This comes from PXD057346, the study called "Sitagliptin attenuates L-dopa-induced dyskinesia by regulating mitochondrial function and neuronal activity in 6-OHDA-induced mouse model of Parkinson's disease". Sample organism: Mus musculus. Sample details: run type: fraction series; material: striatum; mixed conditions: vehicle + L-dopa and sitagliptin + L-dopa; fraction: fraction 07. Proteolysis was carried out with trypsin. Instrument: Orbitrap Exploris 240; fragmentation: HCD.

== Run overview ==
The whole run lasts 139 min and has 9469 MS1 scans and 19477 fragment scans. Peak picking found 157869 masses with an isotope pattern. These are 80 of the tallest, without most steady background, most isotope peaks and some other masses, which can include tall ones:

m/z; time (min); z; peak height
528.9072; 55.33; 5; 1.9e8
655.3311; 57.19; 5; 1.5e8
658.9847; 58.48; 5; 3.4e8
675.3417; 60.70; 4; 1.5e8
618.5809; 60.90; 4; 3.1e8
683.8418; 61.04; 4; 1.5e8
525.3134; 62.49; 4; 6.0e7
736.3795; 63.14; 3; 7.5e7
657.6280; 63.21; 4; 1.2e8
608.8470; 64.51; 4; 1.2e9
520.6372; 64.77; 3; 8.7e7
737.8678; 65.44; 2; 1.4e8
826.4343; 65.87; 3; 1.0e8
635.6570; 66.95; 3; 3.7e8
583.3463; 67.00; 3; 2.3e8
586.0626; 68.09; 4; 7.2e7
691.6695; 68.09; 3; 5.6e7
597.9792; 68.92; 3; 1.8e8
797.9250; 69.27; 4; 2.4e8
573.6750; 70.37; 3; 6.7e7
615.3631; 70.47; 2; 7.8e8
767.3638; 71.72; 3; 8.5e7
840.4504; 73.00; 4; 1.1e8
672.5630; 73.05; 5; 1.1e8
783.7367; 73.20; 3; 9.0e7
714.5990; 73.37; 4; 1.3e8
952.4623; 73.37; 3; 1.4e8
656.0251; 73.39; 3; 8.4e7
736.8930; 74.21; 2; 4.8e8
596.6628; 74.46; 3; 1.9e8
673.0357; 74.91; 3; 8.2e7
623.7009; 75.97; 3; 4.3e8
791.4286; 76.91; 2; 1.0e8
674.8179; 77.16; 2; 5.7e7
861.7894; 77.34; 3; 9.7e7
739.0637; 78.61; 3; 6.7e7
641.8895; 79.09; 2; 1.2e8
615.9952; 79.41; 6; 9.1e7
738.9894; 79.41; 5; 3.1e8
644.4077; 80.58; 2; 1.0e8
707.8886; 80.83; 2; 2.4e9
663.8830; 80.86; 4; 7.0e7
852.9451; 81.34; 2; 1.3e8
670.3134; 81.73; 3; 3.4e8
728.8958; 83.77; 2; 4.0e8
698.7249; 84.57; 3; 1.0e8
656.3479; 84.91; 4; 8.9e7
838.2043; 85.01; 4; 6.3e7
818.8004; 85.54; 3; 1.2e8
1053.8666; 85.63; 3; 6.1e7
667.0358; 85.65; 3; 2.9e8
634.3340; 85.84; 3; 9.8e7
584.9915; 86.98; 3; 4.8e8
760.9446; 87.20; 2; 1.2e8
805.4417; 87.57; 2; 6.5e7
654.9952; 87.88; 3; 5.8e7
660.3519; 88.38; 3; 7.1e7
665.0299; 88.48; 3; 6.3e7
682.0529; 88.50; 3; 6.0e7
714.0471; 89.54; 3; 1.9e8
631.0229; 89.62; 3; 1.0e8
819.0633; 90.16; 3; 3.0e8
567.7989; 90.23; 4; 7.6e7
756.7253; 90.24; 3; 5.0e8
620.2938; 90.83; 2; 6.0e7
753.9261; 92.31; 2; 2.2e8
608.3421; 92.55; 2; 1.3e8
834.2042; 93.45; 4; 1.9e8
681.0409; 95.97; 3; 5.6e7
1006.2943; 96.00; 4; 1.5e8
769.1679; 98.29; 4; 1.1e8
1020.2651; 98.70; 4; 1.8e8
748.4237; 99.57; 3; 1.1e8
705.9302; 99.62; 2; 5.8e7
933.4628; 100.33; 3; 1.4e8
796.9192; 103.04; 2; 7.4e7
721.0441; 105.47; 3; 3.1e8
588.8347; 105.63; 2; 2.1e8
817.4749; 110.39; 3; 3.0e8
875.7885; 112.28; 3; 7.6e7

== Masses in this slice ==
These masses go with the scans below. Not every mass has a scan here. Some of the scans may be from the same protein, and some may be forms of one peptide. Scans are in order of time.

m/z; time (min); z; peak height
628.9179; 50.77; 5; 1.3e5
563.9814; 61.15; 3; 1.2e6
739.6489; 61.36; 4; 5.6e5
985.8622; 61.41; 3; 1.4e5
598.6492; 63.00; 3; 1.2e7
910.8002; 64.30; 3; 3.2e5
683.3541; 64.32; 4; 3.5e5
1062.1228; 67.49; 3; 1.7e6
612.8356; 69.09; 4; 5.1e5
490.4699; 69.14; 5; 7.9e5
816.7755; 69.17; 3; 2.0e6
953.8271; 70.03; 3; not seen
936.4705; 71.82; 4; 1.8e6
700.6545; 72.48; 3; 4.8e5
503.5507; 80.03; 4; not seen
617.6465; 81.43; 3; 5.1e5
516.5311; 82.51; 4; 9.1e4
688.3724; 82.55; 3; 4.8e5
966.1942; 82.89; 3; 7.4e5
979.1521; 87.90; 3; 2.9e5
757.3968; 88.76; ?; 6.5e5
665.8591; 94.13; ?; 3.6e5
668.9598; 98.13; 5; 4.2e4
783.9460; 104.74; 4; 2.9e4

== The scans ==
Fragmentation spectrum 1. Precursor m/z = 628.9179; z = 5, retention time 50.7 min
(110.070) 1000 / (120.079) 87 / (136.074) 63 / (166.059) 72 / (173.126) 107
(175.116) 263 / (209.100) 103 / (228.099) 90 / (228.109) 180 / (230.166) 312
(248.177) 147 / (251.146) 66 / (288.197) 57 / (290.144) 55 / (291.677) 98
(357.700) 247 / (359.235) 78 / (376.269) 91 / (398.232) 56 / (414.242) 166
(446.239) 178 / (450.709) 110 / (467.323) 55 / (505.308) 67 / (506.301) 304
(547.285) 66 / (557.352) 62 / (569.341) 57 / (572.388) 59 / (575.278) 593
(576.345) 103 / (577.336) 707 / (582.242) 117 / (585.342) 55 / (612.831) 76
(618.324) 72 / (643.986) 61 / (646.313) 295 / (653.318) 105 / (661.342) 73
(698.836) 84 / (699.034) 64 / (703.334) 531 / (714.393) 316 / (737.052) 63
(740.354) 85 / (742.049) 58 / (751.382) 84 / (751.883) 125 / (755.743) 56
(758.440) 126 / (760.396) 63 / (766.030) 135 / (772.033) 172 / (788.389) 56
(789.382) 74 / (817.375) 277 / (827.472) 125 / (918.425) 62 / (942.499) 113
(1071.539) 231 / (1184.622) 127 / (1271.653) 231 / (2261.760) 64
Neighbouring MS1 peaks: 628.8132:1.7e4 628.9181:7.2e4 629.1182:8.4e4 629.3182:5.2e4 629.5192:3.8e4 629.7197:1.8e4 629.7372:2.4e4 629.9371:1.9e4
Marked peaks:
- imm H, 110.070
- y5, 577.336
- b3, 575.278
- b5, 703.334
- y6, 714.393
- tag ion, 230.166
- y4, 506.301
- b4, 646.313
- b6, 817.375
- y1, 175.116
- y6++, 357.700
- y9, 1071.539
- y11, 1271.653
- b2, 446.239
- b17+++, 772.033
- y7++, 414.242
- y10, 1184.622
- y7, 827.472
- y8, 942.499
- int. HA, 209.100
- imm F, 120.079
- y3, 359.235
- a6, 789.382
- a3, 547.285
- int. IH, 251.146
- b7, 918.425
- int. AQK(+229.16), 557.352
- y2, 288.197
- int. AFA, 290.144
Putative peptide: (+229.16)-ESEAGNTEEAQK(+229.16)HSIEDIHAFAIR
Reliability: 0.99

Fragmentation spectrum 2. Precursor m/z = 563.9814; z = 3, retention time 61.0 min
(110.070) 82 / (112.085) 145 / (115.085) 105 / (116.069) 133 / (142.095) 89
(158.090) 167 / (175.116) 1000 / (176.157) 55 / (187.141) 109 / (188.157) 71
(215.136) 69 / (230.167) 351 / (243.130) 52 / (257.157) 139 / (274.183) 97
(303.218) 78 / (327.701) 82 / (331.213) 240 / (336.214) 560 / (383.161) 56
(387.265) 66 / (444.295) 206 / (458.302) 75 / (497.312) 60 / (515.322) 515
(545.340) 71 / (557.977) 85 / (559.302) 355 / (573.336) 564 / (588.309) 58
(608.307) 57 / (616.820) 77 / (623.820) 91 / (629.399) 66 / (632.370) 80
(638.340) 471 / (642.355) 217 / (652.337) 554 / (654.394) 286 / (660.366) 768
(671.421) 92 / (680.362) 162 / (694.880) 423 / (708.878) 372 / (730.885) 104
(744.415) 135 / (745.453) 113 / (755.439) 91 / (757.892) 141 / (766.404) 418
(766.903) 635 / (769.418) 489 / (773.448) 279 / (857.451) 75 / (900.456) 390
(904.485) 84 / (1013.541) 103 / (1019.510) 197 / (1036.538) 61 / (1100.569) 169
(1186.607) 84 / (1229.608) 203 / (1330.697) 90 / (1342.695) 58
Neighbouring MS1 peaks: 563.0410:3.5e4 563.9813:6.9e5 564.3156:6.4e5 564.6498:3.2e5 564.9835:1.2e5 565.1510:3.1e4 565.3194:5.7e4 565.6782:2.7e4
Marked peaks:
- y1, 175.116
- b4, 660.366
- b3, 573.336
- y6++, 336.214
- b10++, 652.337
- y5, 515.322
- y7-NH3, 769.418
- y8-NH3, 900.456
- b11++, 708.878
- y10++, 559.302
- tag ion, 230.167
- y6-NH3, 654.394
- b5, 773.448
- b1, 331.213
- b4-H2O, 642.355
- b2, 444.295
- y11-NH3, 1229.608
- b7, 1019.510
- y10-NH3, 1100.569
- y1-NH3, 158.090
- y12++, 680.362
- imm R-NH3, 112.085
- y2-NH3, 257.157
- a5, 745.453
- y9-NH3, 1013.541
- y2, 274.183
- y6, 671.421
- y11++, 623.820
- b5-H2O, 755.439
- prec-H2O+++, 557.977
- b6, 904.485
- y6-NH3++, 327.701
- a4, 632.370
- a1, 303.218
- b9++, 616.820
- y4, 458.302
- a3, 545.340
- int. IE-CO, 215.136
- y3, 387.265
- b8++, 588.309
- y12-NH3, 1342.695
- b9-NH3++, 608.307
- int. IE, 243.130
Putative peptide: (+229.16)-TIESLMDRGAIVR
Reliability: 0.99

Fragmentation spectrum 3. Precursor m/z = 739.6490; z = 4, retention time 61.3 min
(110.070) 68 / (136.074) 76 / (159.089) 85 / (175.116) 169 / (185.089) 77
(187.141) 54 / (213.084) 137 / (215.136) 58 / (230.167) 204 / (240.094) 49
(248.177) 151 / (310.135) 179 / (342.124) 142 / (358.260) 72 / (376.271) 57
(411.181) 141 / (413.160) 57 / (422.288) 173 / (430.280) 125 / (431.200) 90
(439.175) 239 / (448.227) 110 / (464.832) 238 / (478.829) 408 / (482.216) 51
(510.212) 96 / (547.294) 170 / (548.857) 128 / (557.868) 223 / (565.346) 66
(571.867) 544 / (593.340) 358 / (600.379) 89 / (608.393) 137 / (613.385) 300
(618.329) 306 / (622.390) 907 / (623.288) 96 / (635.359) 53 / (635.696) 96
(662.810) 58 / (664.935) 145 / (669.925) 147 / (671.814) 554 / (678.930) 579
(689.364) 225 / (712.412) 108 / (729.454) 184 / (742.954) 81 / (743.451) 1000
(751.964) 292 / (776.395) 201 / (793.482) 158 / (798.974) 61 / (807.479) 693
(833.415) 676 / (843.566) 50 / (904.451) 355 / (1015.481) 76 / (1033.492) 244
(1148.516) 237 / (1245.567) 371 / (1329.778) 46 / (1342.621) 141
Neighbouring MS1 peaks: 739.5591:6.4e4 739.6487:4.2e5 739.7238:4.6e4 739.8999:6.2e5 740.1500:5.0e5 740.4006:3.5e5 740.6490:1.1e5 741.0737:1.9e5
Marked peaks:
- b8++, 743.451
- b6++, 622.390
- b9++, 807.479
- y8, 833.415
- b7++, 678.930
- y13++, 671.814
- b5++, 571.867
- b4++, 478.829
- y12, 1245.567
- y9, 904.451
- y5, 618.329
- b6-H2O++, 613.385
- y10, 1033.492
- int. PPDE, 439.175
- y11, 1148.516
- y6, 689.364
- tag ion, 230.167
- y7, 776.395
- int. PPD, 310.135
- b3++, 422.288
- y4, 547.294
- y1, 175.116
- b7-H2O++, 669.925
- int. PDE, 342.124
- y13, 1342.621
- int. PD, 213.084
- y3, 448.227
- int. PPDEA, 510.212
- y12++, 623.288
- y3-NH3, 431.200
- imm W, 159.089
- int. PD-CO, 185.089
- y10-H2O, 1015.481
- b1, 358.260
- y13-H2O++, 662.810
- int. TL, 215.136
- int. PDEA, 413.160
- int. TL-CO, 187.141
- b3, 843.566
Putative peptide: (+229.16)-KK(+229.16)QIWTLEQPPDEAGSAAVC(+57.02)LR
Reliability: 0.95

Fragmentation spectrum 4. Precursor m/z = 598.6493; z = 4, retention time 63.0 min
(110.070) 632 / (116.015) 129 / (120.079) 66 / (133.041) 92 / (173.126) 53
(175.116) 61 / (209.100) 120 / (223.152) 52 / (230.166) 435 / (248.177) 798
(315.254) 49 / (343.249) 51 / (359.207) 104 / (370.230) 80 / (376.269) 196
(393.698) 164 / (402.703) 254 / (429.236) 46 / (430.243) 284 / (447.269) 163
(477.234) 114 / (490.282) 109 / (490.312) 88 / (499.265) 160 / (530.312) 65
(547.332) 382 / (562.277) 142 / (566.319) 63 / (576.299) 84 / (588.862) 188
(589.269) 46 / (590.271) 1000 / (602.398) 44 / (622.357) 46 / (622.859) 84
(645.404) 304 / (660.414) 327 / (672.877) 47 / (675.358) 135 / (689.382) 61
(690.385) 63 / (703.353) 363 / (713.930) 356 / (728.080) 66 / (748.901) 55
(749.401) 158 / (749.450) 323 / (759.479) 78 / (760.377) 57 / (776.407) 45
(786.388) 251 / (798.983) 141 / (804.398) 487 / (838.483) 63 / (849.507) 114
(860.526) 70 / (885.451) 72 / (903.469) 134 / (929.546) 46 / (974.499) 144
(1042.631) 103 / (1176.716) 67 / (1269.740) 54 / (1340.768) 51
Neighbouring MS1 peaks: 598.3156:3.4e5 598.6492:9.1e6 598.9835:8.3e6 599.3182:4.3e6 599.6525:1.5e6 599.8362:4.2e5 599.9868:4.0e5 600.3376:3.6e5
Marked peaks: no ion series assigned
Putative peptide: no reliable match

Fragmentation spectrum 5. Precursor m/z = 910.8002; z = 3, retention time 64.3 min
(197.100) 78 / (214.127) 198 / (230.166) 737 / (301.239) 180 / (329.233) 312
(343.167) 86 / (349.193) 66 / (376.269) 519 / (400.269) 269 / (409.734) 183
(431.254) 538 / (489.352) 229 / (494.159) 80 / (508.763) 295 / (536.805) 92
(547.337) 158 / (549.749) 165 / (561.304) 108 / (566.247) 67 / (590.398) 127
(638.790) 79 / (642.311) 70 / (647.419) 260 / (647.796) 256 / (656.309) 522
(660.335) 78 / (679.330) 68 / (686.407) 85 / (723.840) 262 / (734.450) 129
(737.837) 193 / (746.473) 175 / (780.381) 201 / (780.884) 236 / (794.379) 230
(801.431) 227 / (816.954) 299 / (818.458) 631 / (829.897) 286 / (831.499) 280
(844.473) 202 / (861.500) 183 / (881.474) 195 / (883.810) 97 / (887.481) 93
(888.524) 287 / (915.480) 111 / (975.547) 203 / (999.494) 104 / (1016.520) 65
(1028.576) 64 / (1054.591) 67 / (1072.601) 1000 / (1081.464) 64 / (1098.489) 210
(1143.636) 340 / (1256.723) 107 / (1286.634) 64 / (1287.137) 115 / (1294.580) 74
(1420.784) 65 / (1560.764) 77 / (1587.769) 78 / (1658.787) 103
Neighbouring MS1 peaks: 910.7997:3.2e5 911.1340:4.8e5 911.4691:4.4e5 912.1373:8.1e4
Marked peaks:
- y9, 1072.601
- tag ion, 230.166
- b5, 818.458
- b9++, 656.309
- y1, 376.269
- y10, 1143.636
- b1, 329.233
- y14++, 816.954
- y7, 888.524
- b12++, 829.897
- y6, 831.499
- b2, 400.269
- y4, 647.419
- b9-NH3++, 647.796
- b11++, 794.379
- y2, 489.352
- b5-NH3, 801.431
- b7, 1098.489
- y8, 975.547
- int. GR, 214.127
- y15++, 881.474
- b10++, 737.837
- b5++, 409.734
- a1, 301.239
- b7++, 549.749
- b3, 547.337
- y5, 734.450
- y3, 590.398
- y11, 1256.723
- b12, 1658.787
- y9++, 536.805
- int. EGR, 343.167
- b4-NH3, 686.407
- int. C(+47.98)EGR, 494.159
- b9-NH3, 1294.580
- y9-H2O, 1054.591
- b7-NH3, 1081.464
Putative peptide: (+229.16)-VAFRDC(+47.98)EGRYLAPSGPSGTLK(+229.16)
Reliability: 0.90

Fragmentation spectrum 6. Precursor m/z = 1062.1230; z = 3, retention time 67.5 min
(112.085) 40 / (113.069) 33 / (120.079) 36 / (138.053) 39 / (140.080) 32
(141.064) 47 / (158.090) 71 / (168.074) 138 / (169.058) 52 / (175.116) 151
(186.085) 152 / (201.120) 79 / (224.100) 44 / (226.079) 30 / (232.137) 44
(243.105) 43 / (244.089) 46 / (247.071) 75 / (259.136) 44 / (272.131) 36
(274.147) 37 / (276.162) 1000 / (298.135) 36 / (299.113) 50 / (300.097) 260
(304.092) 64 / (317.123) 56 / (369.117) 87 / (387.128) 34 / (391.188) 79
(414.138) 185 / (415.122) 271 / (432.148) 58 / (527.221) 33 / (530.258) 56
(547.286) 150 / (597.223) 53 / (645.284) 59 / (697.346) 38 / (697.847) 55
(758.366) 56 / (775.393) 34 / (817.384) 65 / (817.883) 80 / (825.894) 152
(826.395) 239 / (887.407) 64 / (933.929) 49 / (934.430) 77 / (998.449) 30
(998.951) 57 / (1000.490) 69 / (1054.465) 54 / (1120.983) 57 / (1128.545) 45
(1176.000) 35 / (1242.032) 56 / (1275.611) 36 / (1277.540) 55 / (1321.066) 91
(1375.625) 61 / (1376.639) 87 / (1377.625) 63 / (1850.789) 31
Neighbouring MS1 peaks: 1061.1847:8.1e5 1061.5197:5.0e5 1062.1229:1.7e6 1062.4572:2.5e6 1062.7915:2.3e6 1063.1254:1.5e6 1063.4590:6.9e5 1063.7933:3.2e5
Marked peaks:
- y2, 276.162
- b4-NH3, 415.122
- b3-NH3, 300.097
- y13++ isotope, 826.395
- b4-H2O, 414.138
- b2, 186.085
- y13++, 825.894
- y1, 175.116
- y4, 547.286
- b2-H2O, 168.074
- y13-NH3++ isotope, 817.883
- y3, 391.188
- int. LS, 201.120
- y15++ isotope, 934.430
- int. MD, 247.071
- a2, 158.090
- y8-NH3, 1000.490
- y13-NH3++, 817.384
- y7-NH3, 887.407
- int. GMD, 304.092
- y5-NH3, 645.284
- b4, 432.148
- y16++ isotope, 998.951
- y6-NH3, 758.366
- y4-NH3, 530.258
- b3, 317.123
- y11++ isotope, 697.847
- y17-NH3++, 1054.465
- b2-NH3, 169.058
- b3-H2O, 299.113
- y15++, 933.929
- int. QD, 244.089
- y9-NH3, 1128.545
- y2-NH3, 259.136
- int. NQ, 243.105
- imm R-NH3, 112.085
- y11++, 697.346
- y4++, 274.147
- imm F, 120.079
- y10-NH3, 1275.611
- int. DR, 272.131
- y19-NH3++, 1176.000
- y6, 775.393
- b5-H2O, 527.221
- y16++, 998.449
Putative peptide: QGMDLSANQDEETDQETFQLEIDRDTR
Reliability: 0.90

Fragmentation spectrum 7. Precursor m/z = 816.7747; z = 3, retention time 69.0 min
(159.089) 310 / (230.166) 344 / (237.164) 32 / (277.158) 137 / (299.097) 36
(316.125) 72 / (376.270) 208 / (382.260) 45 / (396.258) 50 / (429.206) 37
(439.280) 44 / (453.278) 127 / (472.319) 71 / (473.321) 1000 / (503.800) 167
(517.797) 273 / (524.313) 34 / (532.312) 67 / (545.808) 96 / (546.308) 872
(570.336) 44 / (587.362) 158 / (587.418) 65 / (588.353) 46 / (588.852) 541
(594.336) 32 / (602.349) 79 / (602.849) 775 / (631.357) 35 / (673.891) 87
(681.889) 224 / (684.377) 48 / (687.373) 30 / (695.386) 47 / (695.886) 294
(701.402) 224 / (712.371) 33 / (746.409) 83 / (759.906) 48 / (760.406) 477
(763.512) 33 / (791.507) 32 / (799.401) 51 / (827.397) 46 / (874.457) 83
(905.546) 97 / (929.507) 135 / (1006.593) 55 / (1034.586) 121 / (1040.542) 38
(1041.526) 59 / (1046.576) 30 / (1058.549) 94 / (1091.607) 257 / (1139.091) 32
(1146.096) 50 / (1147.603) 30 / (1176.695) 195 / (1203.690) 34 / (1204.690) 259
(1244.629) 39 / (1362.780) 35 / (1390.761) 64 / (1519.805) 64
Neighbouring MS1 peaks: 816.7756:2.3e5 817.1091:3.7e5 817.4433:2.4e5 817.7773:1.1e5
Marked peaks:
- y2, 473.321
- b6++, 546.308
- b7++, 602.849
- b9++, 760.406
- tag ion, 230.166
- imm W, 159.089
- b8++, 695.886
- b5++, 517.797
- b7, 1204.690
- b6, 1091.607
- y4, 701.402
- y1, 376.270
- a7, 1176.695
- y3, 587.362
- y6, 929.507
- b4++, 453.278
- b5, 1034.586
- b4, 905.546
- y7, 1058.549
- b11++, 874.457
- int. WE, 316.125
- b1, 587.418
- b9, 1519.805
- b8, 1390.761
- y7-NH3, 1041.526
- a5, 1006.593
- y5-NH3, 799.401
- b3++, 396.258
- y4-NH3, 684.377
- y3-NH3, 570.336
- y8, 1244.629
- y7-H2O, 1040.542
- int. LWE, 429.206
- a8, 1362.780
- a3, 763.512
- b3, 791.507
- b7-NH3++, 594.336
- y2++, 237.164
- b8-NH3++, 687.373
Putative peptide: (+229.16)-K(+229.16)GFNEGLWEIDNNPK(+229.16)
Reliability: 0.99

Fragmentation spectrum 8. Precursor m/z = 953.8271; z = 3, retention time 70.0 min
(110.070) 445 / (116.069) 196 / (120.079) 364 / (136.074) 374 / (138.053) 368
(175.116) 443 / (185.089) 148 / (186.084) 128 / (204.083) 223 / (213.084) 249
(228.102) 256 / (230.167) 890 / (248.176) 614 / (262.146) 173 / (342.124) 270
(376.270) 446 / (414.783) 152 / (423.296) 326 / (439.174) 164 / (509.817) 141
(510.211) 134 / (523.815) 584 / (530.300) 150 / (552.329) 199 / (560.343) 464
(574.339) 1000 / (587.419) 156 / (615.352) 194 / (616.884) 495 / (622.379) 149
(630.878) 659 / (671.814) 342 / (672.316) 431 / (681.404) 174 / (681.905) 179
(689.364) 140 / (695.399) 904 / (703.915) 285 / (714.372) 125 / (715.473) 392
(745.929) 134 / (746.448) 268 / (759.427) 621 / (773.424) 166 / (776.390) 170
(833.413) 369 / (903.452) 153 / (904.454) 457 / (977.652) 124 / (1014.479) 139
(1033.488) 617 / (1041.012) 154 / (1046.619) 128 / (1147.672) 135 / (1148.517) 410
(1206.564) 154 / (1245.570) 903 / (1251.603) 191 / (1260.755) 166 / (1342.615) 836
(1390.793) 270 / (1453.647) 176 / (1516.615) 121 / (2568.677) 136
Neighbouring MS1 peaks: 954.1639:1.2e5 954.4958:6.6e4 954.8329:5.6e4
Relative to scan 3, this peptide measures about 96.11 Da lighter. The peaks in common include scan 3's y7, y8, y9, y10, y11, y12, y13 and y13++. Moved by the same mass, divided by the ion's charge: that scan's b5++ to 523.815 (b4++ here), b6++ to 574.339 (b5++ here), b7++ to 630.878 (b6++ here), b8++ to 695.399 (b7++ here), b9++ to 759.427 (b8++ here).
Marked peaks:
- b5++, 574.339
- b7++, 695.399
- y12, 1245.570
- tag ion, 230.167
- y13, 1342.615
- b6++, 630.878
- b8++, 759.427
- y10, 1033.488
- b4++, 523.815
- y9, 904.454
- y1, 175.116
- y13++ isotope, 672.316
- y11, 1148.517
- b2, 715.473
- y8, 833.413
- y13++, 671.814
- int. PDE, 342.124
- int. PD, 213.084
- y14-NH3, 1453.647
- y7, 776.390
- b6, 1260.755
- int. PPDE, 439.174
- b1, 587.419
- b3++, 414.783
- int. PD-CO, 185.089
- y6, 689.364
- b5, 1147.672
- int. PPDEA, 510.211
- b4, 1046.619
Putative peptide: (+229.16)-K(+229.16)QIW(+31.99)TLEQPPDEAGSAAVC(+57.02)LR
Reliability: 0.90

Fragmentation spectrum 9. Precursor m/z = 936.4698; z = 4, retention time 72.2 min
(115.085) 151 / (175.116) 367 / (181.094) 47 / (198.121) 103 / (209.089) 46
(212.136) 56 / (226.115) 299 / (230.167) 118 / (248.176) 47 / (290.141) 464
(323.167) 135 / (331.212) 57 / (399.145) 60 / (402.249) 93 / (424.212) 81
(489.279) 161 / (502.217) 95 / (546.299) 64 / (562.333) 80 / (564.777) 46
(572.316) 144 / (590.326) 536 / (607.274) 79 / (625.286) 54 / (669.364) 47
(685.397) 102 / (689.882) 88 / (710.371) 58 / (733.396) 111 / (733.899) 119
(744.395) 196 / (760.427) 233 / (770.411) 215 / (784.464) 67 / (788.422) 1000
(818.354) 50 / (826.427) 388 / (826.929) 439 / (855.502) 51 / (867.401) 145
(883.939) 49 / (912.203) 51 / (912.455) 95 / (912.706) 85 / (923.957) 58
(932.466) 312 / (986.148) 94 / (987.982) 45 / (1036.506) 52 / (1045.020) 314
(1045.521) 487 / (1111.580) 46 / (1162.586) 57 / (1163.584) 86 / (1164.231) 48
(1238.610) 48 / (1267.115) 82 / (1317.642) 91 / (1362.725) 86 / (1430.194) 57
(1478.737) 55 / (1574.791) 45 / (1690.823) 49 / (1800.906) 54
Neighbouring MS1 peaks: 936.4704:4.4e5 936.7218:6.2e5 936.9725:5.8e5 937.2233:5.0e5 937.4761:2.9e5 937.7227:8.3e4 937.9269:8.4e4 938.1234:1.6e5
Marked peaks:
- b6, 788.422
- b4, 590.326
- y19++ isotope, 1045.521
- y2, 290.141
- y15++ isotope, 826.929
- y15++, 826.427
- y1, 175.116
- y19++, 1045.020
- y17++, 932.466
- int. PQ, 226.115
- a6, 760.427
- b6-H2O, 770.411
- b3, 489.279
- b4-H2O, 572.316
- int. PPQ, 323.167
- y13++ isotope, 733.899
- tag ion, 230.167
- y13++, 733.396
- int. PQ-CO, 198.121
- y4, 502.217
- b2, 402.249
- y12++, 689.882
- int. TPPQ, 424.212
- a4, 562.333
- int. PN(+0.98)GE, 399.145
- y17-NH3++, 923.957
- b1, 331.212
- y19-NH3++, 1036.506
- y16++, 883.939
- b5-H2O, 669.364
- y18-NH3++, 987.982
Putative peptide: (+229.16)-TASTPTPPQTGGSLEPQPN(+0.98)GESPQVAVIIRPDDR
Reliability: 0.90

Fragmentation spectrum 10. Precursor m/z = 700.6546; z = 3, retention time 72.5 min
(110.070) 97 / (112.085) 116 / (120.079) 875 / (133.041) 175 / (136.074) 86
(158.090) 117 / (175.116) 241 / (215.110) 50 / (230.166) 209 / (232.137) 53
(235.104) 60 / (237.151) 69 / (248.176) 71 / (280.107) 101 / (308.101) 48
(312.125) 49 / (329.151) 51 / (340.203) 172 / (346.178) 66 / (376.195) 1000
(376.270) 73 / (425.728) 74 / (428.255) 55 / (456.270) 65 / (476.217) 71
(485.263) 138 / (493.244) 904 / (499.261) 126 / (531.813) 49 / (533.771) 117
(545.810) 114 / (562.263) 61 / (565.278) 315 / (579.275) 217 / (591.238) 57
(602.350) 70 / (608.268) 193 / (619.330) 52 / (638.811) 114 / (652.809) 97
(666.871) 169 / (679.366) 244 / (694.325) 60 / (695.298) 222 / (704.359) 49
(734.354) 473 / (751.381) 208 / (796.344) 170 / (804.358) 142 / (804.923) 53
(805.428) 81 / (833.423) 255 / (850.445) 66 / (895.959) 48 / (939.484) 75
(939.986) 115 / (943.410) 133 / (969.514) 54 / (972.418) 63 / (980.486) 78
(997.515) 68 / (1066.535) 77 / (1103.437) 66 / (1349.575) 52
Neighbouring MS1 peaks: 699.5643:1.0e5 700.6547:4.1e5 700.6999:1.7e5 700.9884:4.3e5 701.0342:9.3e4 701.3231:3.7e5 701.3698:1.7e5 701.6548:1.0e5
Marked peaks:
- b4++, 376.195
- y4, 493.244
- imm F, 120.079
- b4-NH3, 734.354
- b5-NH3, 833.423
- y1, 175.116
- y6, 695.298
- b7++, 579.275
- tag ion, 230.166
- b4, 751.381
- y5, 608.268
- imm C(cam), 133.041
- y7, 796.344
- b11++, 804.358
- y8, 943.410
- b6++, 499.261
- y1-NH3, 158.090
- imm R-NH3, 112.085
- int. FC(+57.02)-CO, 280.107
- b8++, 652.809
- imm Y, 136.074
- b6-NH3, 980.486
- b5++, 425.728
- y4-NH3, 476.217
- b2++, 237.151
- b6, 997.515
- b5, 850.445
- y9, 1103.437
- y3, 346.178
- b2-NH3, 456.270
- b9-H2O++, 694.325
- y5-NH3, 591.238
- a6, 969.514
- y2, 232.137
- b3-NH3, 619.330
- y11, 1349.575
- y3-NH3, 329.151
- y2-NH3, 215.110
- int. FC(+57.02), 308.101
Putative peptide: (+229.16)-SRYDVFC(+57.02)FTSN(+0.98)FNGR
Reliability: 0.99

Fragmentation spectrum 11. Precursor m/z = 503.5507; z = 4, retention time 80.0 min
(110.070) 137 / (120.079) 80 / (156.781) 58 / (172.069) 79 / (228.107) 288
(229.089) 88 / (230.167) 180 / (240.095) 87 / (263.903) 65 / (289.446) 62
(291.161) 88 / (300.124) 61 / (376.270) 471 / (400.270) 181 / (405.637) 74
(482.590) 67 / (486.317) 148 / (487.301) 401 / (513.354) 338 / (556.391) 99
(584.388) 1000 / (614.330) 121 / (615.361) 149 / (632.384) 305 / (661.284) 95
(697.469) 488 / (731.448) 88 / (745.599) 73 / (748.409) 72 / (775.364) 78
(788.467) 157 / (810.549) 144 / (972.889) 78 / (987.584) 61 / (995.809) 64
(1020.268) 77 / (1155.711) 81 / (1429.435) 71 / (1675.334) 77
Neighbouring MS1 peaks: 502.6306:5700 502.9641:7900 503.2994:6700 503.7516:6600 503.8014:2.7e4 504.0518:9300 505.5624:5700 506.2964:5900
Marked peaks:
- b4, 584.388
- b5, 697.469
- y1, 376.270
- y2-NH3, 487.301
- b3, 513.354
- y3, 632.384
- b2, 400.270
- tag ion, 230.167
- y5, 788.467
- y3-NH3, 615.361
- y2-H2O, 486.317
- b6, 810.549
- a4, 556.391
- y4, 731.448
- int. NGG, 229.089
- int. NG, 172.069
- int. GGNA, 300.124
Putative peptide: (+229.16)-LGIAILNGGNAGVQQK(+229.16)
Reliability: 0.99

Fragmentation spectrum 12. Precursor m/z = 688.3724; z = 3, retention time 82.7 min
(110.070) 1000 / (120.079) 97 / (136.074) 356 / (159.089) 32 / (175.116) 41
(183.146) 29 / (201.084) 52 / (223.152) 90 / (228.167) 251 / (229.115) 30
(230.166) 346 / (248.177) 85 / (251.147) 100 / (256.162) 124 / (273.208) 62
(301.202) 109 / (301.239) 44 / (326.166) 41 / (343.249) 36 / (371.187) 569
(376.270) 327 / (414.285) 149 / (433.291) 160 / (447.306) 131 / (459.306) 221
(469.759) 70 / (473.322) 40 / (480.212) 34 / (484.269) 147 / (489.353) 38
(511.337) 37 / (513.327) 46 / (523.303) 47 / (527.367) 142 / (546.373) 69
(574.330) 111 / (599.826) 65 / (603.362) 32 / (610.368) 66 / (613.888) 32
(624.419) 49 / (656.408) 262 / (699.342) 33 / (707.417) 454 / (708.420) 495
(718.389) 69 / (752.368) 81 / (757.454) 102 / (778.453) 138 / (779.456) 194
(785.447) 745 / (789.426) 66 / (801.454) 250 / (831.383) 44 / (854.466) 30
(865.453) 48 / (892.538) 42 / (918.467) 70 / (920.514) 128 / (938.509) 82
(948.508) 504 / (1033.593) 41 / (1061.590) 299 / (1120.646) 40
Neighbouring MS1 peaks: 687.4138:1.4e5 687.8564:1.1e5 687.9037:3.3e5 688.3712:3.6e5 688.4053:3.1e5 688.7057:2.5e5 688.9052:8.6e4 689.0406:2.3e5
Marked peaks:
- imm H, 110.070
- b5, 785.447
- b6, 948.508
- imm Y, 136.074
- tag ion, 230.166
- y1, 376.270
- b7, 1061.590
- b4, 656.408
- y5-CH4SO, 801.454
- y2-CH4SO, 459.306
- b2, 414.285
- b3, 527.367
- a6, 920.514
- y3-CH4SO, 574.330
- b1, 301.202
- a5, 757.454
- int. LH, 251.147
- int. LH-CO, 223.152
- y6-CH4SO, 938.509
- y4, 752.368
- b8++, 599.826
- a1, 273.208
- y5, 865.453
- y2, 523.303
- a7, 1033.593
- int. HLND, 480.212
Putative peptide: (+229.16)-AIIEEYLHLNDM(+15.99)K(+229.16)
Reliability: 0.99

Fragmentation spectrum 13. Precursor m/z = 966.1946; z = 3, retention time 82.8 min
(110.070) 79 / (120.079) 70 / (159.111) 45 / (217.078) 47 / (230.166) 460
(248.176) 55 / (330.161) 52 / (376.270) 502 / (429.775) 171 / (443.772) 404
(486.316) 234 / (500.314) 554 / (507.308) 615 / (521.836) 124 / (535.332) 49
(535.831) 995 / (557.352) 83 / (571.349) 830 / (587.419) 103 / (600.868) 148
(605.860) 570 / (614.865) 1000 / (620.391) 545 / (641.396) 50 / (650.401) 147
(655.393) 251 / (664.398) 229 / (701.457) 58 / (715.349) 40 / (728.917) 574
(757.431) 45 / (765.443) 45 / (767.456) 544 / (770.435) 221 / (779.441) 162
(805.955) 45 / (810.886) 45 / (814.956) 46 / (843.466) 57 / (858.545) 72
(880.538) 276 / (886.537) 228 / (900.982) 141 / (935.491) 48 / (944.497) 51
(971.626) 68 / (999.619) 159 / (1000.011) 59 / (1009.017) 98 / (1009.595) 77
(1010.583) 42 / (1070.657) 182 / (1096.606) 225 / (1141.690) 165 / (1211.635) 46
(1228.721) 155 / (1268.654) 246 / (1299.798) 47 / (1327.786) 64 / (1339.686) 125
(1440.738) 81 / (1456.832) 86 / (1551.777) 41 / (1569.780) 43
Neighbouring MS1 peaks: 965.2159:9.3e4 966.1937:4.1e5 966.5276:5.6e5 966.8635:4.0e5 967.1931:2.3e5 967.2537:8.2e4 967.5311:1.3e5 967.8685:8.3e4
Marked peaks:
- b8++, 614.865
- b6++, 535.831
- b7++, 571.349
- y2, 507.308
- b10++, 728.917
- b8-H2O++, 605.860
- b5++, 500.314
- y3, 620.391
- y4, 767.456
- y1, 376.270
- tag ion, 230.166
- b4++, 443.772
- y5, 880.538
- b9-H2O++, 655.393
- y9, 1268.654
- b9++, 664.398
- b4, 886.537
- y7, 1096.606
- b11-H2O++, 770.435
- b6, 1070.657
- b7, 1141.690
- b11++, 779.441
- b5, 999.619
- b8, 1228.721
- b14++, 900.982
- y10, 1339.686
- b1, 587.419
- b16++, 1009.017
- b10, 1456.832
- y11, 1440.738
- a4, 858.545
- imm F, 120.079
- a5, 971.626
- b9, 1327.786
- b16-H2O++, 1000.011
- b2, 701.457
- b13++, 843.466
- int. VET, 330.161
- b15++, 944.497
- b15-H2O++, 935.491
- int. SE, 217.078
- a9, 1299.798
- y8, 1211.635
- b12++, 814.956
- b12-H2O++, 805.955
- y12, 1569.780
- y12-H2O, 1551.777
Putative peptide: (+229.16)-K(+229.16)NGQLAASVETAGDSELFLMK(+229.16)
Reliability: 0.99

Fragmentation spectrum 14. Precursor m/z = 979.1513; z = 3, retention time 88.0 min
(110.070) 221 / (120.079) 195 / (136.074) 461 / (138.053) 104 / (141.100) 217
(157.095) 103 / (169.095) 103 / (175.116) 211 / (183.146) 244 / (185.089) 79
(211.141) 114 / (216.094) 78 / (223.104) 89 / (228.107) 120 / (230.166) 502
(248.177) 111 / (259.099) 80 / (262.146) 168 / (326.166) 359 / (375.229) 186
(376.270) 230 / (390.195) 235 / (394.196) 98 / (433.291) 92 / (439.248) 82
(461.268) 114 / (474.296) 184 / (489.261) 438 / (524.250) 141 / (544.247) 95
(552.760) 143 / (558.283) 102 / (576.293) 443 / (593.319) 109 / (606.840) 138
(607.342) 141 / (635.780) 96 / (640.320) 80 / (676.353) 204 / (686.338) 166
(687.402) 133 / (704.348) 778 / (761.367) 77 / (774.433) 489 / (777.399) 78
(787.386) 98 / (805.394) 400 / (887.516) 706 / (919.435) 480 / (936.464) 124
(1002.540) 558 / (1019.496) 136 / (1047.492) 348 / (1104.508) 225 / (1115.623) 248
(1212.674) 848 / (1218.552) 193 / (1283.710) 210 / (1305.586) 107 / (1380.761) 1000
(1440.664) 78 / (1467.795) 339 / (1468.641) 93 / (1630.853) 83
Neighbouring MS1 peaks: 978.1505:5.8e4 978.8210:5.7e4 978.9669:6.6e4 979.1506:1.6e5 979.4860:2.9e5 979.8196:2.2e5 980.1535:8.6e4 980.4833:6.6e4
Marked peaks:
- y13, 1380.761
- y11, 1212.674
- b4, 704.348
- y8, 887.516
- y9, 1002.540
- tag ion, 230.166
- y7, 774.433
- b6, 919.435
- imm Y, 136.074
- b3, 576.293
- b2, 489.261
- b5, 805.394
- int. PLD, 326.166
- b7, 1047.492
- y14, 1467.795
- y10, 1115.623
- int. PL-CO, 183.146
- b1, 390.195
- b8, 1104.508
- int. PA-CO, 141.100
- y1, 175.116
- y12, 1283.710
- a4, 676.353
- b9, 1218.552
- y3, 375.229
- y4, 474.296
- y2, 262.146
- b4-H2O, 686.338
- y11++ isotope, 607.342
- y11++, 606.840
- a7, 1019.496
- y6, 687.402
- y18-NH3++, 936.464
- a2, 461.268
- int. PL, 211.141
- b10, 1305.586
- int. SP-CO, 157.095
- int. PA, 169.095
- b3-H2O, 558.283
- b5-H2O, 787.386
- b11, 1468.641
- y15, 1630.853
- int. PLDL, 439.248
- int. GNS, 259.099
- int. PLDLSN, 640.320
- int. SP, 185.089
- a5, 777.399
- int. SQ, 216.094
Putative peptide: (+229.16)-C(+57.02)VSQTNQGNSYSPAPLDLSNVVLSR
Reliability: 0.99

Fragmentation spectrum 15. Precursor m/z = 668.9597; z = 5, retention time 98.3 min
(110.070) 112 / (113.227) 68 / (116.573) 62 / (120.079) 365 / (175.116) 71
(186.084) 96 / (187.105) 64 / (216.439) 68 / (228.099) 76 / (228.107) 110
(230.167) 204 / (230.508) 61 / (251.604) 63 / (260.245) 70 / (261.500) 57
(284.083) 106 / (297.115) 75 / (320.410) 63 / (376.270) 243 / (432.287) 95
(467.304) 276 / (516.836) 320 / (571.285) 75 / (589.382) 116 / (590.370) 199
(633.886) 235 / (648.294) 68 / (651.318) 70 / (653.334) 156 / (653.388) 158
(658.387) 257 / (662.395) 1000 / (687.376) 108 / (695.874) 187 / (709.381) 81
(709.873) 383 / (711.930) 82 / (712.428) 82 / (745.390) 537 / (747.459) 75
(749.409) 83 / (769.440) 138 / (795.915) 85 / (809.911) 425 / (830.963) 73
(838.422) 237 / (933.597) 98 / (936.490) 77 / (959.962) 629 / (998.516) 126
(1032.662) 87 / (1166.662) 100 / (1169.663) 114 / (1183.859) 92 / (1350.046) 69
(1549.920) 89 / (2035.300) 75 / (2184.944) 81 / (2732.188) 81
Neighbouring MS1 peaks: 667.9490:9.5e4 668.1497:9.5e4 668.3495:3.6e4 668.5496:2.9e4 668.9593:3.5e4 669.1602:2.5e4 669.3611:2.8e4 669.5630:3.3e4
Marked peaks:
- y8++, 662.395
- b15++, 959.962
- b11++, 745.390
- b12++, 809.911
- b10++, 709.873
- imm F, 120.079
- y5++, 516.836
- y4++, 467.304
- y1, 376.270
- b13++, 838.422
- y7++, 633.886
- tag ion, 230.167
- y6++, 590.370
- y8-H2O++, 653.388
- b9++, 653.334
- y10++, 769.440
- b5, 687.376
- y4, 933.597
- int. GQ, 186.084
- y5, 1032.662
- y9++ isotope, 712.428
- y9++, 711.930
- b8-NH3++, 571.285
Putative peptide: (+229.16)-EAGLSWREFLAEGQDVGSFVAEK(+229.16)K(+229.16)
Reliability: 0.99

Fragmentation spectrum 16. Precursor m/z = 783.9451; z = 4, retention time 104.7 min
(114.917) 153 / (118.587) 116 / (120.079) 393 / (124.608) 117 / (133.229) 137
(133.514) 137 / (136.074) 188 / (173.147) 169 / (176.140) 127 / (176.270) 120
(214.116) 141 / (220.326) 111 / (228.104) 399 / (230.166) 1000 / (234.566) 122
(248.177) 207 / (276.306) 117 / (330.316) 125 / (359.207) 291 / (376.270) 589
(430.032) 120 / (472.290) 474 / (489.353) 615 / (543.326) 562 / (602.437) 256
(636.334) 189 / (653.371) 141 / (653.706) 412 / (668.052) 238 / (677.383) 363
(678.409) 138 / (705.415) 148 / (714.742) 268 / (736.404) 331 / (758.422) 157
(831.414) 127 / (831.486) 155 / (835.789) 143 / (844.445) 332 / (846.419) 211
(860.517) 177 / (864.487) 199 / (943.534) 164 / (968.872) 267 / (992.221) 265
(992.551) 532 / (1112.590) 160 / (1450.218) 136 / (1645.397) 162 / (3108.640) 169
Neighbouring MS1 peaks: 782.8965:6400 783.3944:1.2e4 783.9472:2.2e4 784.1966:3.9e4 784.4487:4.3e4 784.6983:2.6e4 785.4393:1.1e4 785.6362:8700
Marked peaks:
- tag ion, 230.166
- y2, 489.353
- y1, 376.270
- b3, 543.326
- b2, 472.290
- b16+++, 844.445
- b9++, 736.404
- b1, 359.207
- b13+++, 714.742
- y3, 602.437
- y5, 860.517
- b14+++, 758.422
- y10++, 831.486
- b11+++, 653.371
Putative peptide: (+229.16)-ELAPMIDK(+229.16)DK(+229.16)EALMEEILK(+229.16)
Reliability: 0.99

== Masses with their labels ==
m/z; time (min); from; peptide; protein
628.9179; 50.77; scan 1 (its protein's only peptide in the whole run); (+229.16)-ESEAGNTEEAQK(+229.16)HSIEDIHAFAIR; Fam114a2 (rests on one peptide)
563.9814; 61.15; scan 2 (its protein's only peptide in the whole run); (+229.16)-TIESLMDRGAIVR; Mrps6 (rests on one peptide)
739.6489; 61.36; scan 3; (+229.16)-KK(+229.16)QIWTLEQPPDEAGSAAVC(+57.02)LR; Fscn1
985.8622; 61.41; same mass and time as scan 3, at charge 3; (+229.16)-KK(+229.16)QIWTLEQPPDEAGSAAVC(+57.02)LR; Fscn1
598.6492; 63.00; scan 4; unknown; -
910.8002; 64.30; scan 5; (+229.16)-VAFRDC(+47.98)EGRYLAPSGPSGTLK(+229.16); Fscn1
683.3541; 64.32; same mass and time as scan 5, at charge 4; (+229.16)-VAFRDC(+47.98)EGRYLAPSGPSGTLK(+229.16); Fscn1
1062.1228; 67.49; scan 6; QGMDLSANQDEETDQETFQLEIDRDTR; Fscn1
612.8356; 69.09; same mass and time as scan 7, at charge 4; (+229.16)-K(+229.16)GFNEGLWEIDNNPK(+229.16); Psip1
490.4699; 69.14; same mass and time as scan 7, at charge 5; (+229.16)-K(+229.16)GFNEGLWEIDNNPK(+229.16); Psip1
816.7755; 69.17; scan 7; (+229.16)-K(+229.16)GFNEGLWEIDNNPK(+229.16); Psip1
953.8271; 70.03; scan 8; (+229.16)-K(+229.16)QIW(+31.99)TLEQPPDEAGSAAVC(+57.02)LR; Fscn1
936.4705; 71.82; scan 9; (+229.16)-TASTPTPPQTGGSLEPQPN(+0.98)GESPQVAVIIRPDDR; Eif4g1
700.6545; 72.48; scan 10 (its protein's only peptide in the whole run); (+229.16)-SRYDVFC(+57.02)FTSN(+0.98)FNGR; Hapln1 (rests on one peptide)
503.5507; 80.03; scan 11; (+229.16)-LGIAILNGGNAGVQQK(+229.16); Ryr3
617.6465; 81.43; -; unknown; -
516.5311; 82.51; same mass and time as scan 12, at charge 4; (+229.16)-AIIEEYLHLNDM(+15.99)K(+229.16); Eif4g1
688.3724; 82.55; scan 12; (+229.16)-AIIEEYLHLNDM(+15.99)K(+229.16); Eif4g1
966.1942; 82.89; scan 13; (+229.16)-K(+229.16)NGQLAASVETAGDSELFLMK(+229.16); Fscn1
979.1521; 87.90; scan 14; (+229.16)-C(+57.02)VSQTNQGNSYSPAPLDLSNVVLSR; Ryr3
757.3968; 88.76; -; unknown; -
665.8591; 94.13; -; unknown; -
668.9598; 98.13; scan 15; (+229.16)-EAGLSWREFLAEGQDVGSFVAEK(+229.16)K(+229.16); Eif4g1
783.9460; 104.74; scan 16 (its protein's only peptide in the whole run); (+229.16)-ELAPMIDK(+229.16)DK(+229.16)EALMEEILK(+229.16); Bicd1 (rests on one peptide)

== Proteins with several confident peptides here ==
- Scans 3, 5, 6, 8 and 13: 5 peptides of Fascin (Fscn1, Q61553). These scans cover residues 42-63, 221-241, 277-303 and 359-379 of its 493 residues.
- Scans 9, 12 and 15: 3 peptides of Eukaryotic translation initiation factor 4 gamma 1 (Eif4g1, Q6NZJ6). These scans cover residues 209-242, 1248-1260 and 1398-1421 of its 1600 residues.
- Scans 11 and 14: 2 peptides of Ryanodine receptor 3 (Ryr3, A2AGL3). These scans cover residues 2704-2728 and 3644-3659 of its 4863 residues.